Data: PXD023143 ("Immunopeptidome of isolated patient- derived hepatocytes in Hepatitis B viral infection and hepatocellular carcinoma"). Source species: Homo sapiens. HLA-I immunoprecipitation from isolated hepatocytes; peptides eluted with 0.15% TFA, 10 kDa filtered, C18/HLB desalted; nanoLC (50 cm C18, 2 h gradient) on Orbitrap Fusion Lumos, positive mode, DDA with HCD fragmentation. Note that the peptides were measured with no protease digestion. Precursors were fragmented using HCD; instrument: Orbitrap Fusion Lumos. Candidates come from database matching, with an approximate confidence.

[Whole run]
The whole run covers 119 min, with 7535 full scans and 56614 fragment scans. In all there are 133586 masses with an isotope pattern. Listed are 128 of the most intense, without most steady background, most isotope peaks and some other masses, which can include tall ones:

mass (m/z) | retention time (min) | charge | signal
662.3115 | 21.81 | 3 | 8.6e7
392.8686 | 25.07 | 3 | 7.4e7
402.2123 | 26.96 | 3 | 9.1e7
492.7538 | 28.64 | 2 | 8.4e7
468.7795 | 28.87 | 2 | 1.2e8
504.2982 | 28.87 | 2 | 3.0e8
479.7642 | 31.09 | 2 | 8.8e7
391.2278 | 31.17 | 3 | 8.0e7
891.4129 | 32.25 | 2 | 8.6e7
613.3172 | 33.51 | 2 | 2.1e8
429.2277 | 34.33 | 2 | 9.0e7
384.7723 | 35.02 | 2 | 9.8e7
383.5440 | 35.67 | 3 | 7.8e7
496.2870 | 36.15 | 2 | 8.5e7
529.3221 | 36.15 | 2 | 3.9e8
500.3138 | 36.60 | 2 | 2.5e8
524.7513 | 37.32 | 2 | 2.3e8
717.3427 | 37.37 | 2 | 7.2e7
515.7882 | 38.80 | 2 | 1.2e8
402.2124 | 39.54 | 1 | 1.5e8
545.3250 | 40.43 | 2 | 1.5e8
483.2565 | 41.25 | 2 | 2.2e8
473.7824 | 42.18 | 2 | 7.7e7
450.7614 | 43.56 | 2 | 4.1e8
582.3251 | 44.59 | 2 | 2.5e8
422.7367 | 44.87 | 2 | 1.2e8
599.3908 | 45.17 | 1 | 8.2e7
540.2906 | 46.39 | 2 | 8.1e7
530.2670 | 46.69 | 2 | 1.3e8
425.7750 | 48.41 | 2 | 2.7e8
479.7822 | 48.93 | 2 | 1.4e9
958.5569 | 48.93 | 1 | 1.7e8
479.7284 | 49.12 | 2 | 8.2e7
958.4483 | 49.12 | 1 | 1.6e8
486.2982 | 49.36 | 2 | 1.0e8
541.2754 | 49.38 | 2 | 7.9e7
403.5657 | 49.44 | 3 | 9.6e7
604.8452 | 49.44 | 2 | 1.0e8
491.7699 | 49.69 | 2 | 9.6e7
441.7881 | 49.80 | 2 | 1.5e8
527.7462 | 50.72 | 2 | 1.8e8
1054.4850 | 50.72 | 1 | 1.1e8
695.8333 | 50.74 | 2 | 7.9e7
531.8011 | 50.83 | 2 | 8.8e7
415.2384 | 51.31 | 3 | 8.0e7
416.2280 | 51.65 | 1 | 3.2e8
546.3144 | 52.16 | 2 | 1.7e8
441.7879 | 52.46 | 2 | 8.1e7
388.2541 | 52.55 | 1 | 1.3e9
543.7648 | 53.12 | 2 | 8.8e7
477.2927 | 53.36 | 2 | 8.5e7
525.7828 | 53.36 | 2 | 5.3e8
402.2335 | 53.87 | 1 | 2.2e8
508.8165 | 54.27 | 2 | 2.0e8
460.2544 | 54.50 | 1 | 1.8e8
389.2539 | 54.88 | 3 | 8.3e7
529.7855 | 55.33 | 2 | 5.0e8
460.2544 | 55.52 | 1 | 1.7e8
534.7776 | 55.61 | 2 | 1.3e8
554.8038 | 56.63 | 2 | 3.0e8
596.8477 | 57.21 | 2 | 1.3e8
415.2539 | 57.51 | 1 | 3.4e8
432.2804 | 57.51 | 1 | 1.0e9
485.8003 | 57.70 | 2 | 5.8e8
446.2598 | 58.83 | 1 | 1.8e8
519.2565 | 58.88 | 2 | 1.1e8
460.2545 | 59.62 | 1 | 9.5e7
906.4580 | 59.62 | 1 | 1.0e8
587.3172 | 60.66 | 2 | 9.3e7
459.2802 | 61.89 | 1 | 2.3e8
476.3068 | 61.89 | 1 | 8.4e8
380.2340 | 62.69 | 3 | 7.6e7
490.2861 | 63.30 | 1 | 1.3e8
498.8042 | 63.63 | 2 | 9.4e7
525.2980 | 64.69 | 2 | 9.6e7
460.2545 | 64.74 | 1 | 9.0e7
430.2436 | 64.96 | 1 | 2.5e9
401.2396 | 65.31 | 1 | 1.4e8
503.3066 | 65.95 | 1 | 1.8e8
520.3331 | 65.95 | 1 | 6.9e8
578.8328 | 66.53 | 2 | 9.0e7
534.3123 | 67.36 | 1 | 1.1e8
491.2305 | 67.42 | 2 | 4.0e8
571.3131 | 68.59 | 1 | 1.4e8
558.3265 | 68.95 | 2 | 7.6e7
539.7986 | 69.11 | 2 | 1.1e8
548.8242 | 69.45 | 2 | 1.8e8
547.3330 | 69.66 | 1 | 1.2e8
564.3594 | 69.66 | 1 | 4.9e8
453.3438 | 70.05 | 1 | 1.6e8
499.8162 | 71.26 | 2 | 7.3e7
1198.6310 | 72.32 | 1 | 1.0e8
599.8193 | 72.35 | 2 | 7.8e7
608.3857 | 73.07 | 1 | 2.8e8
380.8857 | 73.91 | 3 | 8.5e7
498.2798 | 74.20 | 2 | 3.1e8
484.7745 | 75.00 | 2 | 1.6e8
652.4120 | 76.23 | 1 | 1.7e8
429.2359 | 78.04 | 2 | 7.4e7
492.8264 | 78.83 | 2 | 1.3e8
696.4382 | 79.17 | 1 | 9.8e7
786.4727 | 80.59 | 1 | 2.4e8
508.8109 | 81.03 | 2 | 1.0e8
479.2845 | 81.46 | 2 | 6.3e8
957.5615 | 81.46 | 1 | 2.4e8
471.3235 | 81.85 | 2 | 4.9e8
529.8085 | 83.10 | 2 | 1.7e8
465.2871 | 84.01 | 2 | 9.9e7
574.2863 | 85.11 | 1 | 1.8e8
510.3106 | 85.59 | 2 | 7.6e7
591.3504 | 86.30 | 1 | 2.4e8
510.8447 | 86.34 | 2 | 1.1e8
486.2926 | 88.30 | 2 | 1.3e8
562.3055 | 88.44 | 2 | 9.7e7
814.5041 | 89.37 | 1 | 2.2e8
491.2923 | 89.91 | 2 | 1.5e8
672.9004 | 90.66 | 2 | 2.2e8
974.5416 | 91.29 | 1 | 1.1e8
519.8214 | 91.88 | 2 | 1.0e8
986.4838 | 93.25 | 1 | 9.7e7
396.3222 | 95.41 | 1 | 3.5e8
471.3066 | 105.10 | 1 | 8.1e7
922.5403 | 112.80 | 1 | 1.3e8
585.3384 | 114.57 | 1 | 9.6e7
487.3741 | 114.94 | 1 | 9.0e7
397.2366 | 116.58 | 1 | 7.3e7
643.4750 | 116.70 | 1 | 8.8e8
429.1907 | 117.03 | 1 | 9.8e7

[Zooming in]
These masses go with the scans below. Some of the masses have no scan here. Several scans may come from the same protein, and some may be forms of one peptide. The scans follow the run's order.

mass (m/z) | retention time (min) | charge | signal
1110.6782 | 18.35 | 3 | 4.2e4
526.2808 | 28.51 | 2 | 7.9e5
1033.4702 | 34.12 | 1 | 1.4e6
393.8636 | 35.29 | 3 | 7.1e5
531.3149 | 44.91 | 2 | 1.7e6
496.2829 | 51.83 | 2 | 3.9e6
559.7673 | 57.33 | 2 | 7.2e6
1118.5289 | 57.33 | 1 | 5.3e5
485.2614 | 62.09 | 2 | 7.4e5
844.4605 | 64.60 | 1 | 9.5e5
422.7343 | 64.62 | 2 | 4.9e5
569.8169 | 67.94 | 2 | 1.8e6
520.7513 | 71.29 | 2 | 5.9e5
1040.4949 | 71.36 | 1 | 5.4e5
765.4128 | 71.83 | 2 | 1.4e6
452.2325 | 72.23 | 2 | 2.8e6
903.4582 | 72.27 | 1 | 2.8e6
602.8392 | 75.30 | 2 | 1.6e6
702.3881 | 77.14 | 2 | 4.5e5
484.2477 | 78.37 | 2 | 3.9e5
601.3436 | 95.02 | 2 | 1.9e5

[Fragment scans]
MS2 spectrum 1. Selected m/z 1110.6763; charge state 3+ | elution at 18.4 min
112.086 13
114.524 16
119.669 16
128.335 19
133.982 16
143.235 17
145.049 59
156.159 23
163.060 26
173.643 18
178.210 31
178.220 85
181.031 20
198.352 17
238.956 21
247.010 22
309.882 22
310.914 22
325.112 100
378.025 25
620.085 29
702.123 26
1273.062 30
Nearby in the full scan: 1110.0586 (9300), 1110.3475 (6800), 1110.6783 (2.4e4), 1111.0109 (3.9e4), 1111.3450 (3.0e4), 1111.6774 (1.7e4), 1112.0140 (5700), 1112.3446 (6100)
Candidate peptides: no reliable match

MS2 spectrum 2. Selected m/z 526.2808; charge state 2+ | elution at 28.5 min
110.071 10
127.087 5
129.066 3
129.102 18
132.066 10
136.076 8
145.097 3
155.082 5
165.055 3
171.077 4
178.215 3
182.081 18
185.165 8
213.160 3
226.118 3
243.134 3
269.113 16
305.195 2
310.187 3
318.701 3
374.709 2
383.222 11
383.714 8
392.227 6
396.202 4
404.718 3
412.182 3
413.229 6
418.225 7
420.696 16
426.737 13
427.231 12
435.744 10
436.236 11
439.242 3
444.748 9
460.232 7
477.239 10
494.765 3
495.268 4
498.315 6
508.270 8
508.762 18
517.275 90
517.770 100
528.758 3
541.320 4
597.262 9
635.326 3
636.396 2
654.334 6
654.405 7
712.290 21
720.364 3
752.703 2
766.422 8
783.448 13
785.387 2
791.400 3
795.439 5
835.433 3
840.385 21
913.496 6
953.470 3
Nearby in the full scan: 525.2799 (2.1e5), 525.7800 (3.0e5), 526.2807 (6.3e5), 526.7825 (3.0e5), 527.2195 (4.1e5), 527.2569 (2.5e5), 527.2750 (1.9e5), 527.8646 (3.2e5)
Candidate peptides:
1. QQRKLESY (0.99)
Ions assigned:
110.071 10 none
127.087 5 none
129.066 3 none
129.102 18 none
132.066 10 none
136.076 8 imm Y
145.097 3 none
155.082 5 none
165.055 3 none
171.077 4 none
178.215 3 none
182.081 18 y1
185.165 8 none
213.160 3 none
226.118 3 none
243.134 3 int(LE)
269.113 16 y2
305.195 2 none
310.187 3 none
318.701 3 b5-H2O^2+
374.709 2 none
383.222 11 b6-H2O^2+
383.714 8 b6-NH3^2+
392.227 6 b6^2+
396.202 4 b3-NH3
404.718 3 none
412.182 3 none
413.229 6 b3
418.225 7 none
420.696 16 none
426.737 13 b7-H2O^2+
427.231 12 b7-NH3^2+
435.744 10 b7^2+
436.236 11 none
439.242 3 none
444.748 9 none
460.232 7 none
477.239 10 none
494.765 3 none
495.268 4 none
498.315 6 none
508.270 8 none
508.762 18 none
517.275 90 precursor-H2O^2+
517.770 100 precursor-NH3^2+
528.758 3 none
541.320 4 b4
597.262 9 none
635.326 3 none
636.396 2 b5-H2O
654.334 6 none
654.405 7 b5
712.290 21 none
720.364 3 none
752.703 2 none
766.422 8 b6-NH3
783.448 13 b6
785.387 2 none
791.400 3 none
795.439 5 y6
835.433 3 none
840.385 21 none
913.496 6 none
953.470 3 none

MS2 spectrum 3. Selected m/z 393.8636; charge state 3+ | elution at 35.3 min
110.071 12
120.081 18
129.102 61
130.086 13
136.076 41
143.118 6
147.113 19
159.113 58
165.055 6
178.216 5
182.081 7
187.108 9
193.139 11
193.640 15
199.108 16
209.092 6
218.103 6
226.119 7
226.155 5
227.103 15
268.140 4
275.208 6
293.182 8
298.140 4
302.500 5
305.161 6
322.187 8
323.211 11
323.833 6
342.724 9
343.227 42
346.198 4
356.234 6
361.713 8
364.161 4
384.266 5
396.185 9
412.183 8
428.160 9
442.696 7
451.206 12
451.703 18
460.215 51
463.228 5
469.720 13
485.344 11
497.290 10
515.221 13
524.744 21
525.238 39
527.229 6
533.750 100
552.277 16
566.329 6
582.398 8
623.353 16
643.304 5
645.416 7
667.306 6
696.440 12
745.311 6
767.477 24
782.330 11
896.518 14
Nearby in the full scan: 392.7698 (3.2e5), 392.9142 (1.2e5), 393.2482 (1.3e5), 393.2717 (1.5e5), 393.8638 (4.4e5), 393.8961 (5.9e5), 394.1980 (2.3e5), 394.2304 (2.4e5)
Candidate peptides:
1. IQRDDTERF (0.99)
Ions assigned:
110.071 12 none
120.081 18 imm F
129.102 61 none
130.086 13 none
136.076 41 none
143.118 6 none
147.113 19 none
159.113 58 none
165.055 6 none
178.216 5 none
182.081 7 none
187.108 9 none
193.139 11 none
193.640 15 none
199.108 16 none
209.092 6 none
218.103 6 none
226.119 7 y3^2+
226.155 5 none
227.103 15 none
268.140 4 none
275.208 6 none
293.182 8 none
298.140 4 none
302.500 5 none
305.161 6 y2-NH3
322.187 8 y2
323.211 11 none
323.833 6 none
342.724 9 none
343.227 42 none
346.198 4 none
356.234 6 none
361.713 8 none
364.161 4 none
384.266 5 none
396.185 9 none
412.183 8 none
428.160 9 none
442.696 7 none
451.206 12 none
451.703 18 none
460.215 51 none
463.228 5 none
469.720 13 y7^2+
485.344 11 none
497.290 10 none
515.221 13 int(QRDD)
524.744 21 y8-H2O^2+
525.238 39 y8-NH3^2+
527.229 6 none
533.750 100 y8^2+
552.277 16 y4
566.329 6 none
582.398 8 none
623.353 16 none
643.304 5 none
645.416 7 none
667.306 6 y5
696.440 12 none
745.311 6 none
767.477 24 none
782.330 11 y6
896.518 14 none
Looks chimeric with: SVPEAGGPPIKK/3 at m/z 393.90, with y1 147.113, b2 187.108, y2 275.208, y4 485.344, y5 582.398, y7 696.440, y8 767.477, y9 896.518

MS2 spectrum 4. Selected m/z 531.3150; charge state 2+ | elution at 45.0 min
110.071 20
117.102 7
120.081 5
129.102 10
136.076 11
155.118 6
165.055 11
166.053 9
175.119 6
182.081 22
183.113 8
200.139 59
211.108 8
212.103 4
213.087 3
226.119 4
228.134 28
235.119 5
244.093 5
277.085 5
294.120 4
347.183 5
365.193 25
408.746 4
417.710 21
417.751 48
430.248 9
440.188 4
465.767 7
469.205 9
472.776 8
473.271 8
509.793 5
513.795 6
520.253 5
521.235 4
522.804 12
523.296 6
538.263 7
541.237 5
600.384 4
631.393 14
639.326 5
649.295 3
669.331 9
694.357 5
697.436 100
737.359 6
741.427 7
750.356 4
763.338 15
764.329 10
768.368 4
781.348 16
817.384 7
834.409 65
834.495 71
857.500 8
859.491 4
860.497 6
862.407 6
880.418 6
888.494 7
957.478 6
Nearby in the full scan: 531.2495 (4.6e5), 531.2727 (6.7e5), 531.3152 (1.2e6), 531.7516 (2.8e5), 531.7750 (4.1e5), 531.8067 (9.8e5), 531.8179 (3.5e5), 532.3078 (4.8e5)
Candidate peptides:
1. VQHPRLQAL (0.99)
Ions assigned:
110.071 20 imm H
117.102 7 none
120.081 5 none
129.102 10 none
136.076 11 none
155.118 6 none
165.055 11 none
166.053 9 none
175.119 6 none
182.081 22 none
183.113 8 none
200.139 59 a2
211.108 8 b2-NH3
212.103 4 none
213.087 3 none
226.119 4 none
228.134 28 b2
235.119 5 int(HP)
244.093 5 none
277.085 5 none
294.120 4 none
347.183 5 b3-H2O
365.193 25 b3
408.746 4 none
417.710 21 none
417.751 48 y7^2+
430.248 9 b7^2+
440.188 4 none
465.767 7 b8^2+
469.205 9 none
472.776 8 none
473.271 8 y8-NH3^2+
509.793 5 none
513.795 6 none
520.253 5 none
521.235 4 none
522.804 12 precursor-NH3^2+
523.296 6 none
538.263 7 none
541.237 5 none
600.384 4 y5
631.393 14 none
639.326 5 none
649.295 3 none
669.331 9 none
694.357 5 none
697.436 100 y6
737.359 6 none
741.427 7 none
750.356 4 none
763.338 15 none
764.329 10 none
768.368 4 none
781.348 16 none
817.384 7 none
834.409 65 none
834.495 71 y7
857.500 8 none
859.491 4 b7
860.497 6 none
862.407 6 none
880.418 6 none
888.494 7 none
957.478 6 none

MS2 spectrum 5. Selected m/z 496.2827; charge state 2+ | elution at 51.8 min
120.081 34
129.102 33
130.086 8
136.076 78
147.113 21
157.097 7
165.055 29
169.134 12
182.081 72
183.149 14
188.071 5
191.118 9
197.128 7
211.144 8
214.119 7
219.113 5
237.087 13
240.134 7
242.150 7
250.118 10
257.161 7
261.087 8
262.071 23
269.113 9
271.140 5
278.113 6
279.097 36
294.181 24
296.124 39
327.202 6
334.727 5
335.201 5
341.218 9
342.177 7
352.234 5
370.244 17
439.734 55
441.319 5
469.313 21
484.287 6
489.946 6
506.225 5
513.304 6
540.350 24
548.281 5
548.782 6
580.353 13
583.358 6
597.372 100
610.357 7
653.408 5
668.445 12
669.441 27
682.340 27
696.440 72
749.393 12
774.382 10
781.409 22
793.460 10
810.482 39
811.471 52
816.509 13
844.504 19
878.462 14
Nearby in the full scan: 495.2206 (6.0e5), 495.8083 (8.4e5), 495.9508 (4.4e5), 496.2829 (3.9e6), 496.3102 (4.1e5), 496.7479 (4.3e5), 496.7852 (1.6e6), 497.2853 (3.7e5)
Candidate peptides:
1. KQIVAGVNY (0.99)
Ions assigned:
120.081 34 none
129.102 33 int(GV-CO)
130.086 8 none
136.076 78 imm Y
147.113 21 none
157.097 7 int(GV)
165.055 29 none
169.134 12 none
182.081 72 y1
183.149 14 none
188.071 5 none
191.118 9 none
197.128 7 none
211.144 8 none
214.119 7 int(VN)
219.113 5 none
237.087 13 none
240.134 7 b2-NH3
242.150 7 int(QI)
250.118 10 none
257.161 7 b2
261.087 8 none
262.071 23 none
269.113 9 none
271.140 5 int(GVN)
278.113 6 y2-H2O
279.097 36 y2-NH3
294.181 24 none
296.124 39 y2
327.202 6 int(VAGV)
334.727 5 none
335.201 5 none
341.218 9 int(QIV)
342.177 7 int(AGVN)
352.234 5 b3-H2O
370.244 17 b3
439.734 55 none
441.319 5 a4
469.313 21 b4
484.287 6 none
489.946 6 none
506.225 5 y5-NH3
513.304 6 none
540.350 24 b5
548.281 5 none
548.782 6 none
580.353 13 none
583.358 6 none
597.372 100 b6
610.357 7 none
653.408 5 none
668.445 12 a7
669.441 27 none
682.340 27 none
696.440 72 b7
749.393 12 none
774.382 10 none
781.409 22 none
793.460 10 b8-NH3
810.482 39 b8
811.471 52 none
816.509 13 none
844.504 19 none
878.462 14 none

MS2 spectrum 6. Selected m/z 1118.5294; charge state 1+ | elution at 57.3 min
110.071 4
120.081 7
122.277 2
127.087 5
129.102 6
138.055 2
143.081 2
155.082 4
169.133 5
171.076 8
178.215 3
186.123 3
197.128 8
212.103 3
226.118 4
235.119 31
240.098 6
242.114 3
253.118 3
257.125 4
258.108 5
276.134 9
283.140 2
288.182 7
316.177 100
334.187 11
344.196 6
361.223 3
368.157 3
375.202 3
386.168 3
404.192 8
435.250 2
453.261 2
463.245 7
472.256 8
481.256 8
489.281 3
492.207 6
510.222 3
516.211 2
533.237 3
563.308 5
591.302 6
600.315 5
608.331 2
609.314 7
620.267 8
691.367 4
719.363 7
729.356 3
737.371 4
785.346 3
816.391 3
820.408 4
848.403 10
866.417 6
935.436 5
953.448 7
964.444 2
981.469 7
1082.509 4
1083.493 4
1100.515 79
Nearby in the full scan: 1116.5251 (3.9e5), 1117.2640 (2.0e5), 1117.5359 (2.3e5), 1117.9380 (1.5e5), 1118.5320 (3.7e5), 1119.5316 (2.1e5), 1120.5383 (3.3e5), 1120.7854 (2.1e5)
Candidate peptides:
1. HPVFQQESF (0.99)
Ions assigned:
110.071 4 imm H
120.081 7 imm F
122.277 2 none
127.087 5 none
129.102 6 none
138.055 2 none
143.081 2 none
155.082 4 none
169.133 5 int(PV-CO)
171.076 8 none
178.215 3 none
186.123 3 none
197.128 8 int(PV)
212.103 3 none
226.118 4 none
235.119 31 b2
240.098 6 int(QE-H2O)
242.114 3 none
253.118 3 y2
257.125 4 int(QQ)
258.108 5 int(QE)
276.134 9 int(FQ)
283.140 2 none
288.182 7 none
316.177 100 none
334.187 11 b3
344.196 6 int(PVF)
361.223 3 none
368.157 3 int(QQE-H2O)
375.202 3 int(VFQ)
386.168 3 int(QQE)
404.192 8 int(FQQ)
435.250 2 none
453.261 2 a4
463.245 7 b4-H2O
472.256 8 int(PVFQ)
481.256 8 b4
489.281 3 none
492.207 6 y4-H2O
510.222 3 y4
516.211 2 none
533.237 3 int(FQQE)
563.308 5 none
591.302 6 b5-H2O
600.315 5 int(PVFQQ)
608.331 2 none
609.314 7 b5
620.267 8 y5-H2O
691.367 4 none
719.363 7 b6-H2O
729.356 3 int(PVFQQE)
737.371 4 b6
785.346 3 y6
816.391 3 none
820.408 4 none
848.403 10 b7-H2O
866.417 6 b7
935.436 5 b8-H2O
953.448 7 b8
964.444 2 y8-NH3
981.469 7 y8
1082.509 4 none
1083.493 4 none
1100.515 79 precursor-H2O

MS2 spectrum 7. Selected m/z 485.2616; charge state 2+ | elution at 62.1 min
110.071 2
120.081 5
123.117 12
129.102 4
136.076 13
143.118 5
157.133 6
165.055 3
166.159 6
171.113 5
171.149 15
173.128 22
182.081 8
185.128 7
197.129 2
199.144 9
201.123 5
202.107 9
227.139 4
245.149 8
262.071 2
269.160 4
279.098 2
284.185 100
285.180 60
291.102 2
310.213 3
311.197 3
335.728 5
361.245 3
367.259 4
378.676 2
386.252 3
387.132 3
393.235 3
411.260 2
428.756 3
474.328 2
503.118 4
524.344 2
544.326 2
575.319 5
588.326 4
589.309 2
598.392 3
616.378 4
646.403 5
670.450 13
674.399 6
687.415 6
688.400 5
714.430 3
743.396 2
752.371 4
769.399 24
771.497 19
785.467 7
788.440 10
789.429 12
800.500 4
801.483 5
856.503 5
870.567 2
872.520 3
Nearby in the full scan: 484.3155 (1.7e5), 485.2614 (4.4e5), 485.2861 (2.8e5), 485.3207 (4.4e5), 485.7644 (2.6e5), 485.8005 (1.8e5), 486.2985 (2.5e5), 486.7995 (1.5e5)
Candidate peptides:
1. SIFRAVNY (0.98)
Ions assigned:
110.071 2 none
120.081 5 imm F
123.117 12 none
129.102 4 none
136.076 13 imm Y
143.118 5 none
157.133 6 none
165.055 3 none
166.159 6 none
171.113 5 none
171.149 15 none
173.128 22 a2
182.081 8 y1
185.128 7 none
197.129 2 none
199.144 9 none
201.123 5 b2
202.107 9 none
227.139 4 none
245.149 8 none
262.071 2 none
269.160 4 none
279.098 2 y2-NH3
284.185 100 none
285.180 60 none
291.102 2 none
310.213 3 none
311.197 3 none
335.728 5 none
361.245 3 none
367.259 4 none
378.676 2 none
386.252 3 none
387.132 3 none
393.235 3 none
411.260 2 none
428.756 3 none
474.328 2 none
503.118 4 none
524.344 2 none
544.326 2 none
575.319 5 none
588.326 4 none
589.309 2 none
598.392 3 none
616.378 4 none
646.403 5 a6
670.450 13 none
674.399 6 b6
687.415 6 none
688.400 5 none
714.430 3 none
743.396 2 none
752.371 4 y6-NH3
769.399 24 y6
771.497 19 none
785.467 7 none
788.440 10 b7
789.429 12 none
800.500 4 none
801.483 5 none
856.503 5 none
870.567 2 none
872.520 3 none
Looks chimeric with: VVTPVILTK/2 at m/z 485.32, with b2 199.144, y3 361.245, y4 474.328, y6 670.450, y7 771.497, y8 870.567

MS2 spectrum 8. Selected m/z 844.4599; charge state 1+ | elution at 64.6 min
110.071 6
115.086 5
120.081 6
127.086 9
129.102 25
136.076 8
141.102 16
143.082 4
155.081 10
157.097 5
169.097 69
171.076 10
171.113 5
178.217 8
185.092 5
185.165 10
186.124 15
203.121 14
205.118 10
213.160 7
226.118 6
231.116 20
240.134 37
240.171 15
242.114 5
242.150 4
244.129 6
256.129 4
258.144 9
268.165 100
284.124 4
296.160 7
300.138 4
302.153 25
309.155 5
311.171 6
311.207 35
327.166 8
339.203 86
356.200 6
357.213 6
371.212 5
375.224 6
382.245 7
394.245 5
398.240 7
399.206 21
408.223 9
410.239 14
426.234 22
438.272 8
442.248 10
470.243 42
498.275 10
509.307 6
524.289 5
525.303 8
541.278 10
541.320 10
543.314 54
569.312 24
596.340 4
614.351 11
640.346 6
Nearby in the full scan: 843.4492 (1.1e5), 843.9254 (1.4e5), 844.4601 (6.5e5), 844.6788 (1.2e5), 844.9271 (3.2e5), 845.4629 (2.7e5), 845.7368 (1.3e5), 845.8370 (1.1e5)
Candidate peptides:
1. MVAPAVASV (0.99)
Ions assigned:
110.071 6 none
115.086 5 none
120.081 6 none
127.086 9 none
129.102 25 none
136.076 8 none
141.102 16 none
143.082 4 none
155.081 10 none
157.097 5 none
169.097 69 none
171.076 10 none
171.113 5 none
178.217 8 none
185.092 5 none
185.165 10 none
186.124 15 none
203.121 14 a2
205.118 10 y2
213.160 7 none
226.118 6 none
231.116 20 b2
240.134 37 int(APA)
240.171 15 none
242.114 5 none
242.150 4 int(AVA)
244.129 6 none
256.129 4 none
258.144 9 y3-H2O
268.165 100 int(VAP)
284.124 4 none
296.160 7 none
300.138 4 none
302.153 25 b3
309.155 5 none
311.171 6 none
311.207 35 none
327.166 8 none
339.203 86 int(VAPA)
356.200 6 none
357.213 6 y4-H2O
371.212 5 a4
375.224 6 y4
382.245 7 none
394.245 5 none
398.240 7 none
399.206 21 b4
408.223 9 none
410.239 14 none
426.234 22 int(PAVAS)
438.272 8 none
442.248 10 a5
470.243 42 b5
498.275 10 none
509.307 6 none
524.289 5 none
525.303 8 y6-H2O
541.278 10 none
541.320 10 a6
543.314 54 y6
569.312 24 b6
596.340 4 y7-H2O
614.351 11 y7
640.346 6 b7

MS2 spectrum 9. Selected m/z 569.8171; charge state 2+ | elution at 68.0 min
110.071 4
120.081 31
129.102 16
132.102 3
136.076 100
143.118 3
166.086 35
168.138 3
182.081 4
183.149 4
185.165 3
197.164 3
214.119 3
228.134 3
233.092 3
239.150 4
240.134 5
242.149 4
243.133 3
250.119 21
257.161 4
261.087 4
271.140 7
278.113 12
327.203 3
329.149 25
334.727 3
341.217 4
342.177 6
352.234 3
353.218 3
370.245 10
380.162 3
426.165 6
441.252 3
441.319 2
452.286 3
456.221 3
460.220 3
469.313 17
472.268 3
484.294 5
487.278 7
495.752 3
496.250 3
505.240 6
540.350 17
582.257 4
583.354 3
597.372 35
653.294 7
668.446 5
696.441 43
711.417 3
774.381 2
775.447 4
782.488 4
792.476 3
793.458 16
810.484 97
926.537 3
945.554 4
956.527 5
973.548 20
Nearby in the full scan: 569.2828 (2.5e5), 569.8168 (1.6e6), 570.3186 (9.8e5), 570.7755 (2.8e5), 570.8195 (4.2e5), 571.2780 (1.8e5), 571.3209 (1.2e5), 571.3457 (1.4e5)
Relative to scan 5, this peptide measures about 147.07 Da heavier. The peaks in common include scan 5's b2, b3, b4, b5, b6, b7 and b8. Shifted by that mass: that scan's y1 to 329.149 (y2 here).
Candidate peptides:
1. KQIVAGVNYF (0.99)
Ions assigned:
110.071 4 none
120.081 31 imm F
129.102 16 none
132.102 3 none
136.076 100 imm Y
143.118 3 none
166.086 35 y1
168.138 3 none
182.081 4 none
183.149 4 none
185.165 3 none
197.164 3 none
214.119 3 int(VN)
228.134 3 int(VAG)
233.092 3 none
239.150 4 b2-H2O
240.134 5 b2-NH3
242.149 4 int(QI)
243.133 3 none
250.119 21 int(NY-CO)
257.161 4 b2
261.087 4 none
271.140 7 int(GVN)
278.113 12 int(NY)
327.203 3 int(VAGV)
329.149 25 y2
334.727 3 none
341.217 4 int(QIV)
342.177 6 int(AGVN)
352.234 3 b3-H2O
353.218 3 b3-NH3
370.245 10 b3
380.162 3 none
426.165 6 y3-NH3
441.252 3 none
441.319 2 a4
452.286 3 b4-NH3
456.221 3 none
460.220 3 none
469.313 17 b4
472.268 3 none
484.294 5 none
487.278 7 b9^2+
495.752 3 none
496.250 3 none
505.240 6 none
540.350 17 b5
582.257 4 y5-NH3
583.354 3 none
597.372 35 b6
653.294 7 y6-NH3
668.446 5 a7
696.441 43 b7
711.417 3 none
774.381 2 none
775.447 4 none
782.488 4 a8
792.476 3 b8-H2O
793.458 16 b8-NH3
810.484 97 b8
926.537 3 none
945.554 4 a9
956.527 5 b9-NH3
973.548 20 b9

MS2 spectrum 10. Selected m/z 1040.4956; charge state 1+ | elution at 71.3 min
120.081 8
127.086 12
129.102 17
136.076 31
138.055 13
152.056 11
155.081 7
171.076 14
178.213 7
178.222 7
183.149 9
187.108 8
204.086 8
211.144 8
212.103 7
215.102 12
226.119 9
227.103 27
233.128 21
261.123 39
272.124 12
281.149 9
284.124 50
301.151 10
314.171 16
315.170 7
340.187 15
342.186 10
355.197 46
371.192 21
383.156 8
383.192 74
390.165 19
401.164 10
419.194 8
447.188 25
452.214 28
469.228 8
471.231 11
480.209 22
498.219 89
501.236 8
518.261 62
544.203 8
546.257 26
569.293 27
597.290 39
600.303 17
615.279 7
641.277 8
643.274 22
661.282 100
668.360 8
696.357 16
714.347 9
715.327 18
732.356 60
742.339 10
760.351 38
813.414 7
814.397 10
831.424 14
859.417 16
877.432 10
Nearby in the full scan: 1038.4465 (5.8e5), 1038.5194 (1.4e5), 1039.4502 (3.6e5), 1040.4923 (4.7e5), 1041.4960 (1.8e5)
Candidate peptides:
1. YPEGVDVVY (0.99)
Ions assigned:
120.081 8 none
127.086 12 none
129.102 17 none
136.076 31 imm Y
138.055 13 none
152.056 11 none
155.081 7 none
171.076 14 none
178.213 7 none
178.222 7 none
183.149 9 none
187.108 8 none
204.086 8 none
211.144 8 none
212.103 7 none
215.102 12 none
226.119 9 none
227.103 27 none
233.128 21 a2
261.123 39 b2
272.124 12 int(GVD)
281.149 9 y2
284.124 50 int(PEG)
301.151 10 none
314.171 16 int(VDV)
315.170 7 none
340.187 15 none
342.186 10 none
355.197 46 none
371.192 21 int(GVDV)
383.156 8 none
383.192 74 int(PEGV)
390.165 19 b3
401.164 10 int(EGVD)
419.194 8 a4
447.188 25 b4
452.214 28 none
469.228 8 none
471.231 11 none
480.209 22 none
498.219 89 int(PEGVD)
501.236 8 none
518.261 62 a5
544.203 8 none
546.257 26 b5
569.293 27 none
597.290 39 int(PEGVDV)
600.303 17 none
615.279 7 none
641.277 8 none
643.274 22 b6-H2O
661.282 100 b6
668.360 8 none
696.357 16 none
714.347 9 none
715.327 18 none
732.356 60 a7
742.339 10 b7-H2O
760.351 38 b7
813.414 7 none
814.397 10 none
831.424 14 a8
859.417 16 b8
877.432 10 y8

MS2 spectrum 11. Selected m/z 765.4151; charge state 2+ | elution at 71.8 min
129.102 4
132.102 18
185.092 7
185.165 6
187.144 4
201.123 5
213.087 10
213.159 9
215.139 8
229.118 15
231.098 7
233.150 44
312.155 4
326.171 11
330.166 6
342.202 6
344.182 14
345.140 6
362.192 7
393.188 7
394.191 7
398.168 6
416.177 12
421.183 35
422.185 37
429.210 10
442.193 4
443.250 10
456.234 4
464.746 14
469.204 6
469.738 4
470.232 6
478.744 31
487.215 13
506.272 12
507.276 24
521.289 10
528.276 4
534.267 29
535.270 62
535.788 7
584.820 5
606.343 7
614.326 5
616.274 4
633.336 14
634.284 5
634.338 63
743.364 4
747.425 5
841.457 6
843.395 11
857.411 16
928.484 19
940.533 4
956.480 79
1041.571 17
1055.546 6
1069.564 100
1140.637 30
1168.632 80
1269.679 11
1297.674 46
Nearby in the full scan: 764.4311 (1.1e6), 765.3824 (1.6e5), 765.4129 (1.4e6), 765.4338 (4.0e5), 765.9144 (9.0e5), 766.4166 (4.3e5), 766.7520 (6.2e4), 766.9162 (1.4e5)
Candidate peptides: unidentified

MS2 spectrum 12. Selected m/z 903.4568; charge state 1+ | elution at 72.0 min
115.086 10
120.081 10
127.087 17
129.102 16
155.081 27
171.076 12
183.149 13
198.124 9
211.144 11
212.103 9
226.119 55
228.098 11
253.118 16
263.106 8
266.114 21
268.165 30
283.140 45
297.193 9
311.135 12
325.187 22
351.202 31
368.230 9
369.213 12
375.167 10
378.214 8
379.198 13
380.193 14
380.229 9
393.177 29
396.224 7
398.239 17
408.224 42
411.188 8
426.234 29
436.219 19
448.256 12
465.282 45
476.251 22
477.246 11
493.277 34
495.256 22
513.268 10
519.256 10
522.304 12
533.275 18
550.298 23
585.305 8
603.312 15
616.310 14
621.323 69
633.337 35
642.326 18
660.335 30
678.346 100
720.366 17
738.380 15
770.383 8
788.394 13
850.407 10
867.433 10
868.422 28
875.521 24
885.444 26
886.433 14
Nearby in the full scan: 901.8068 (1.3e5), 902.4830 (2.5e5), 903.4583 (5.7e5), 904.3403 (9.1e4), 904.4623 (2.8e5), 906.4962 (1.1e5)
Candidate peptides:
1. PQGPLGTSF (0.99)
Ions assigned:
115.086 10 none
120.081 10 imm F
127.087 17 int(GP-CO)
129.102 16 none
155.081 27 int(GP)
171.076 12 none
183.149 13 int(PL-CO)
198.124 9 a2
211.144 11 int(PL)
212.103 9 none
226.119 55 b2
228.098 11 none
253.118 16 y2
263.106 8 none
266.114 21 none
268.165 30 int(GPL)
283.140 45 b3
297.193 9 none
311.135 12 none
325.187 22 int(GPLG)
351.202 31 none
368.230 9 none
369.213 12 int(PLGT)
375.167 10 none
378.214 8 none
379.198 13 none
380.193 14 b4
380.229 9 none
393.177 29 y4-H2O
396.224 7 int(QGPL)
398.239 17 none
408.224 42 none
411.188 8 y4
426.234 29 none
436.219 19 none
448.256 12 none
465.282 45 a5
476.251 22 b5-NH3
477.246 11 none
493.277 34 b5
495.256 22 none
513.268 10 none
519.256 10 none
522.304 12 a6
533.275 18 b6-NH3
550.298 23 b6
585.305 8 none
603.312 15 y6-H2O
616.310 14 none
621.323 69 y6
633.337 35 b7-H2O
642.326 18 none
660.335 30 y7-H2O
678.346 100 y7
720.366 17 b8-H2O
738.380 15 b8
770.383 8 none
788.394 13 y8-H2O
850.407 10 none
867.433 10 none
868.422 28 none
875.521 24 none
885.444 26 precursor-H2O
886.433 14 precursor-NH3

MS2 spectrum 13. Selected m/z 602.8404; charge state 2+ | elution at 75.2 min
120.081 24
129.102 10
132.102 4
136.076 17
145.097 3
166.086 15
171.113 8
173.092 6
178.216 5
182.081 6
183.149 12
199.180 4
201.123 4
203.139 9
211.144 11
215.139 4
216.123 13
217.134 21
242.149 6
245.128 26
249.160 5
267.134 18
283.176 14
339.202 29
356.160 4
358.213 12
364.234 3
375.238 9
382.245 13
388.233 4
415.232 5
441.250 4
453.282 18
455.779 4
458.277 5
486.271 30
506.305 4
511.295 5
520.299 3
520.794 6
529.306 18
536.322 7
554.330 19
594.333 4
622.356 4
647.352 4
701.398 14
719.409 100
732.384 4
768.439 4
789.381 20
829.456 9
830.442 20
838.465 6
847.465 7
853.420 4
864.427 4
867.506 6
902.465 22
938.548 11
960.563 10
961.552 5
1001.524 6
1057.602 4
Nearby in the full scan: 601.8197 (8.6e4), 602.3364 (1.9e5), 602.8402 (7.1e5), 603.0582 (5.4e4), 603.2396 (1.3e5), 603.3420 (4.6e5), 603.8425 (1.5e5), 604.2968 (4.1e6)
Candidate peptides:
1. FPLQPGKVATF (0.99)
Ions assigned:
120.081 24 imm F
129.102 10 none
132.102 4 none
136.076 17 none
145.097 3 int(AT-CO)
166.086 15 y1
171.113 8 int(VA)
173.092 6 int(AT)
178.216 5 none
182.081 6 none
183.149 12 int(PL-CO)
199.180 4 none
201.123 4 none
203.139 9 none
211.144 11 int(PL)
215.139 4 none
216.123 13 none
217.134 21 a2
242.149 6 int(LQ)
245.128 26 b2
249.160 5 none
267.134 18 y2
283.176 14 int(PGK)
339.202 29 int(PLQ)
356.160 4 none
358.213 12 b3
364.234 3 none
375.238 9 none
382.245 13 int(PGKV)
388.233 4 none
415.232 5 y8-H2O^2+
441.250 4 none
453.282 18 int(PGKVA)
455.779 4 none
458.277 5 a4
486.271 30 b4
506.305 4 none
511.295 5 b10-H2O^2+
520.299 3 b10^2+
520.794 6 y10-NH3^2+
529.306 18 y10^2+
536.322 7 none
554.330 19 int(PGKVAT)
594.333 4 none
622.356 4 y6
647.352 4 none
701.398 14 y7-H2O
719.409 100 y7
732.384 4 none
768.439 4 b7
789.381 20 none
829.456 9 y8-H2O
830.442 20 y8-NH3
838.465 6 none
847.465 7 y8
853.420 4 none
864.427 4 none
867.506 6 b8
902.465 22 none
938.548 11 b9
960.563 10 none
961.552 5 none
1001.524 6 none
1057.602 4 y10

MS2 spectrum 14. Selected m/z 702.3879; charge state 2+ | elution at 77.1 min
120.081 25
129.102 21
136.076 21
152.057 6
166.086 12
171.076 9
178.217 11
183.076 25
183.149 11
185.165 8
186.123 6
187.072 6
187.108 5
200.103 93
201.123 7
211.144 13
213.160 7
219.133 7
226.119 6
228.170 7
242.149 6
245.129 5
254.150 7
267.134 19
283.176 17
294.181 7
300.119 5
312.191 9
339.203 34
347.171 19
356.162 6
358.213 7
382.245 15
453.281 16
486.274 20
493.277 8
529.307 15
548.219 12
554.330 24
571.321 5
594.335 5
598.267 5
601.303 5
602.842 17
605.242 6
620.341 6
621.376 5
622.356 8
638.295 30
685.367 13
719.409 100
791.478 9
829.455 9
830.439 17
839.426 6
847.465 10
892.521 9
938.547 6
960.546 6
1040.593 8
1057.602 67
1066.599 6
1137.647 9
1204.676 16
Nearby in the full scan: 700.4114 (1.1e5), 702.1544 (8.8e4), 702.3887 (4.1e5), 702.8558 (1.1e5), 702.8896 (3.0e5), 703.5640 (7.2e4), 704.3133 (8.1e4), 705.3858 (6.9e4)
Compared with scan 13, the neutral mass is about 199.09 Da heavier. The peaks in common include scan 13's y1, y2, y6, y7, y8, y10 and y10^2+. Moved by the same mass: that scan's b4 to 685.367 (b6 here), b8 to 1066.599 (b10 here), b9 to 1137.647 (b11 here).
Candidate peptides:
1. AQFPLQPGKVATF (0.99)
Ions assigned:
120.081 25 imm F
129.102 21 none
136.076 21 none
152.057 6 none
166.086 12 y1
171.076 9 none
178.217 11 none
183.076 25 b2-NH3
183.149 11 int(PL-CO)
185.165 8 none
186.123 6 int(GK)
187.072 6 none
187.108 5 none
200.103 93 b2
201.123 7 none
211.144 13 int(PL)
213.160 7 none
219.133 7 none
226.119 6 int(QP)
228.170 7 int(KV)
242.149 6 int(LQ)
245.129 5 int(FP)
254.150 7 none
267.134 19 y2
283.176 17 int(PGK)
294.181 7 none
300.119 5 none
312.191 9 none
339.203 34 int(PLQ)
347.171 19 b3
356.162 6 none
358.213 7 int(FPL)
382.245 15 int(PGKV)
453.281 16 int(PGKVA)
486.274 20 int(QFPL)
493.277 8 int(PLQPG)
529.307 15 y10^2+
548.219 12 none
554.330 24 int(PGKVAT)
571.321 5 none
594.335 5 y11-NH3^2+
598.267 5 none
601.303 5 none
602.842 17 y11^2+
605.242 6 none
620.341 6 none
621.376 5 int(PLQPGK)
622.356 8 y6
638.295 30 none
685.367 13 b6
719.409 100 y7
791.478 9 none
829.455 9 y8-H2O
830.439 17 y8-NH3
839.426 6 none
847.465 10 y8
892.521 9 none
938.547 6 none
960.546 6 y9
1040.593 8 none
1057.602 67 y10
1066.599 6 b10
1137.647 9 b11
1204.676 16 y11

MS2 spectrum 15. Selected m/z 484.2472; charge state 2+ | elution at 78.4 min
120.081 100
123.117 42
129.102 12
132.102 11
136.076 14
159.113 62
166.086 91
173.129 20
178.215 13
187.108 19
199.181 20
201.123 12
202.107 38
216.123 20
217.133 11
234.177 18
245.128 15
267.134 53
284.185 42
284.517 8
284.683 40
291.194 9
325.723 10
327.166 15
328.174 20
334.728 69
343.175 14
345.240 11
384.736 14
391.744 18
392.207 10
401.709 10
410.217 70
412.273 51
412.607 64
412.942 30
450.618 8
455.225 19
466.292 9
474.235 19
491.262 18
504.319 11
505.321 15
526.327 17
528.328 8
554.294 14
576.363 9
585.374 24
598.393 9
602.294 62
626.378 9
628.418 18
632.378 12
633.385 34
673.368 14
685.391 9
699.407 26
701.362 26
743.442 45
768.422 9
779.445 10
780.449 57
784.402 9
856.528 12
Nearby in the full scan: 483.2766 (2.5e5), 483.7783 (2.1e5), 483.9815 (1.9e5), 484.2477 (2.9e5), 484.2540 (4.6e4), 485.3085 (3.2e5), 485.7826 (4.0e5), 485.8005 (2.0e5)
Candidate peptides:
1. FPSAAQVTF (0.99)
Ions assigned:
120.081 100 imm F
123.117 42 none
129.102 12 none
132.102 11 none
136.076 14 none
159.113 62 none
166.086 91 y1
173.129 20 none
178.215 13 none
187.108 19 none
199.181 20 none
201.123 12 none
202.107 38 none
216.123 20 none
217.133 11 a2
234.177 18 none
245.128 15 b2
267.134 53 y2
284.185 42 none
284.517 8 none
284.683 40 none
291.194 9 none
325.723 10 none
327.166 15 int(PSAA)
328.174 20 none
334.728 69 none
343.175 14 none
345.240 11 none
384.736 14 none
391.744 18 none
392.207 10 none
401.709 10 none
410.217 70 none
412.273 51 none
412.607 64 none
412.942 30 none
450.618 8 none
455.225 19 int(PSAAQ)
466.292 9 none
474.235 19 b5
491.262 18 none
504.319 11 none
505.321 15 none
526.327 17 none
528.328 8 none
554.294 14 int(PSAAQV)
576.363 9 none
585.374 24 none
598.393 9 none
602.294 62 b6
626.378 9 none
628.418 18 none
632.378 12 none
633.385 34 none
673.368 14 a7
685.391 9 none
699.407 26 none
701.362 26 b7
743.442 45 none
768.422 9 none
779.445 10 none
780.449 57 none
784.402 9 b8-H2O
856.528 12 none

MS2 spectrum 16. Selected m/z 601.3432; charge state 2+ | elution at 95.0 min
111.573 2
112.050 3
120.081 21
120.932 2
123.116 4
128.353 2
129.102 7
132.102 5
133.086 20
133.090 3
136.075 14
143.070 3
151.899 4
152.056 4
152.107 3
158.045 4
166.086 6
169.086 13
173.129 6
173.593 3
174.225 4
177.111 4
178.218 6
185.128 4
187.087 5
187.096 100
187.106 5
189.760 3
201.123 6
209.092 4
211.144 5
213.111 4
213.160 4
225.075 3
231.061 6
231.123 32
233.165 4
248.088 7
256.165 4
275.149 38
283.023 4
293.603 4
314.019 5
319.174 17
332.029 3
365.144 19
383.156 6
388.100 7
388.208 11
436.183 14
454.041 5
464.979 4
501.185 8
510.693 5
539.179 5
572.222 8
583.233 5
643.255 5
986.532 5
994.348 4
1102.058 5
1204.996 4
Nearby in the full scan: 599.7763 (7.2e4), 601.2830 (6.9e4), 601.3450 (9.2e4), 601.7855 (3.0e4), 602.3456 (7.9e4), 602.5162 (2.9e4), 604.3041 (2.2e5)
Candidate peptides: no reliable match

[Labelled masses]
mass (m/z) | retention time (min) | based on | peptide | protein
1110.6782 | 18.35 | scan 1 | unlabelled | -
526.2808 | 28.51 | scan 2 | QQRKLESY | TENT5A
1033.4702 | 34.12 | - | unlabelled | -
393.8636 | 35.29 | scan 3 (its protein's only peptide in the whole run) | IQRDDTERF | NT5C2 (rests on one peptide)
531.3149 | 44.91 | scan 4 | VQHPRLQAL | JUN
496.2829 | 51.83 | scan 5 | KQIVAGVNY | CST3
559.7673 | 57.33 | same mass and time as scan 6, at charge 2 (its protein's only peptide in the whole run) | HPVFQQESF | MGMT (rests on one peptide)
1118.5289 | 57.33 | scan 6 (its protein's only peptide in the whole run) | HPVFQQESF | MGMT (rests on one peptide)
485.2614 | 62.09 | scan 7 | SIFRAVNY | PTGR3
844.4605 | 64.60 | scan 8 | MVAPAVASV | JUN
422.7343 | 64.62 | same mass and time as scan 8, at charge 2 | MVAPAVASV | JUN
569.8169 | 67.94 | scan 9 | KQIVAGVNYF | CST3
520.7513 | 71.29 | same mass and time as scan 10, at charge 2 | YPEGVDVVY | PTGR3
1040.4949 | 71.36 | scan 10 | YPEGVDVVY | PTGR3
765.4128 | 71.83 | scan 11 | unlabelled | -
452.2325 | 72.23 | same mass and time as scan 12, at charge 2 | PQGPLGTSF | TXNIP
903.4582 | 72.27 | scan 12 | PQGPLGTSF | TXNIP
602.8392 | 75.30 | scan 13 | FPLQPGKVATF | TRAPPC9
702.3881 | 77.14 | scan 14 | AQFPLQPGKVATF | TRAPPC9
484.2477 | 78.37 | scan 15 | FPSAAQVTF | STEAP3
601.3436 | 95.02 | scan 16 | unlabelled | -

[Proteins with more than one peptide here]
- Scans 4 and 8: 2 peptides of Transcription factor Jun (JUN, P05412). These scans cover residues 142-150 and 217-225 of its 331 residues.
- Scans 5 and 9: 2 peptides of Cystatin-C (CST3, P01034). These scans cover residues 80-89 of its 146 residues.
- Scans 7 and 10: 2 peptides of Prostaglandin reductase 3 (PTGR3, Q8N4Q0). These scans cover residues 237-245 and 348-355 of its 377 residues.
- Scans 13 and 14: 2 peptides of Trafficking protein particle complex subunit 9 (TRAPPC9, Q96Q05). These scans cover residues 776-788 of its 1148 residues.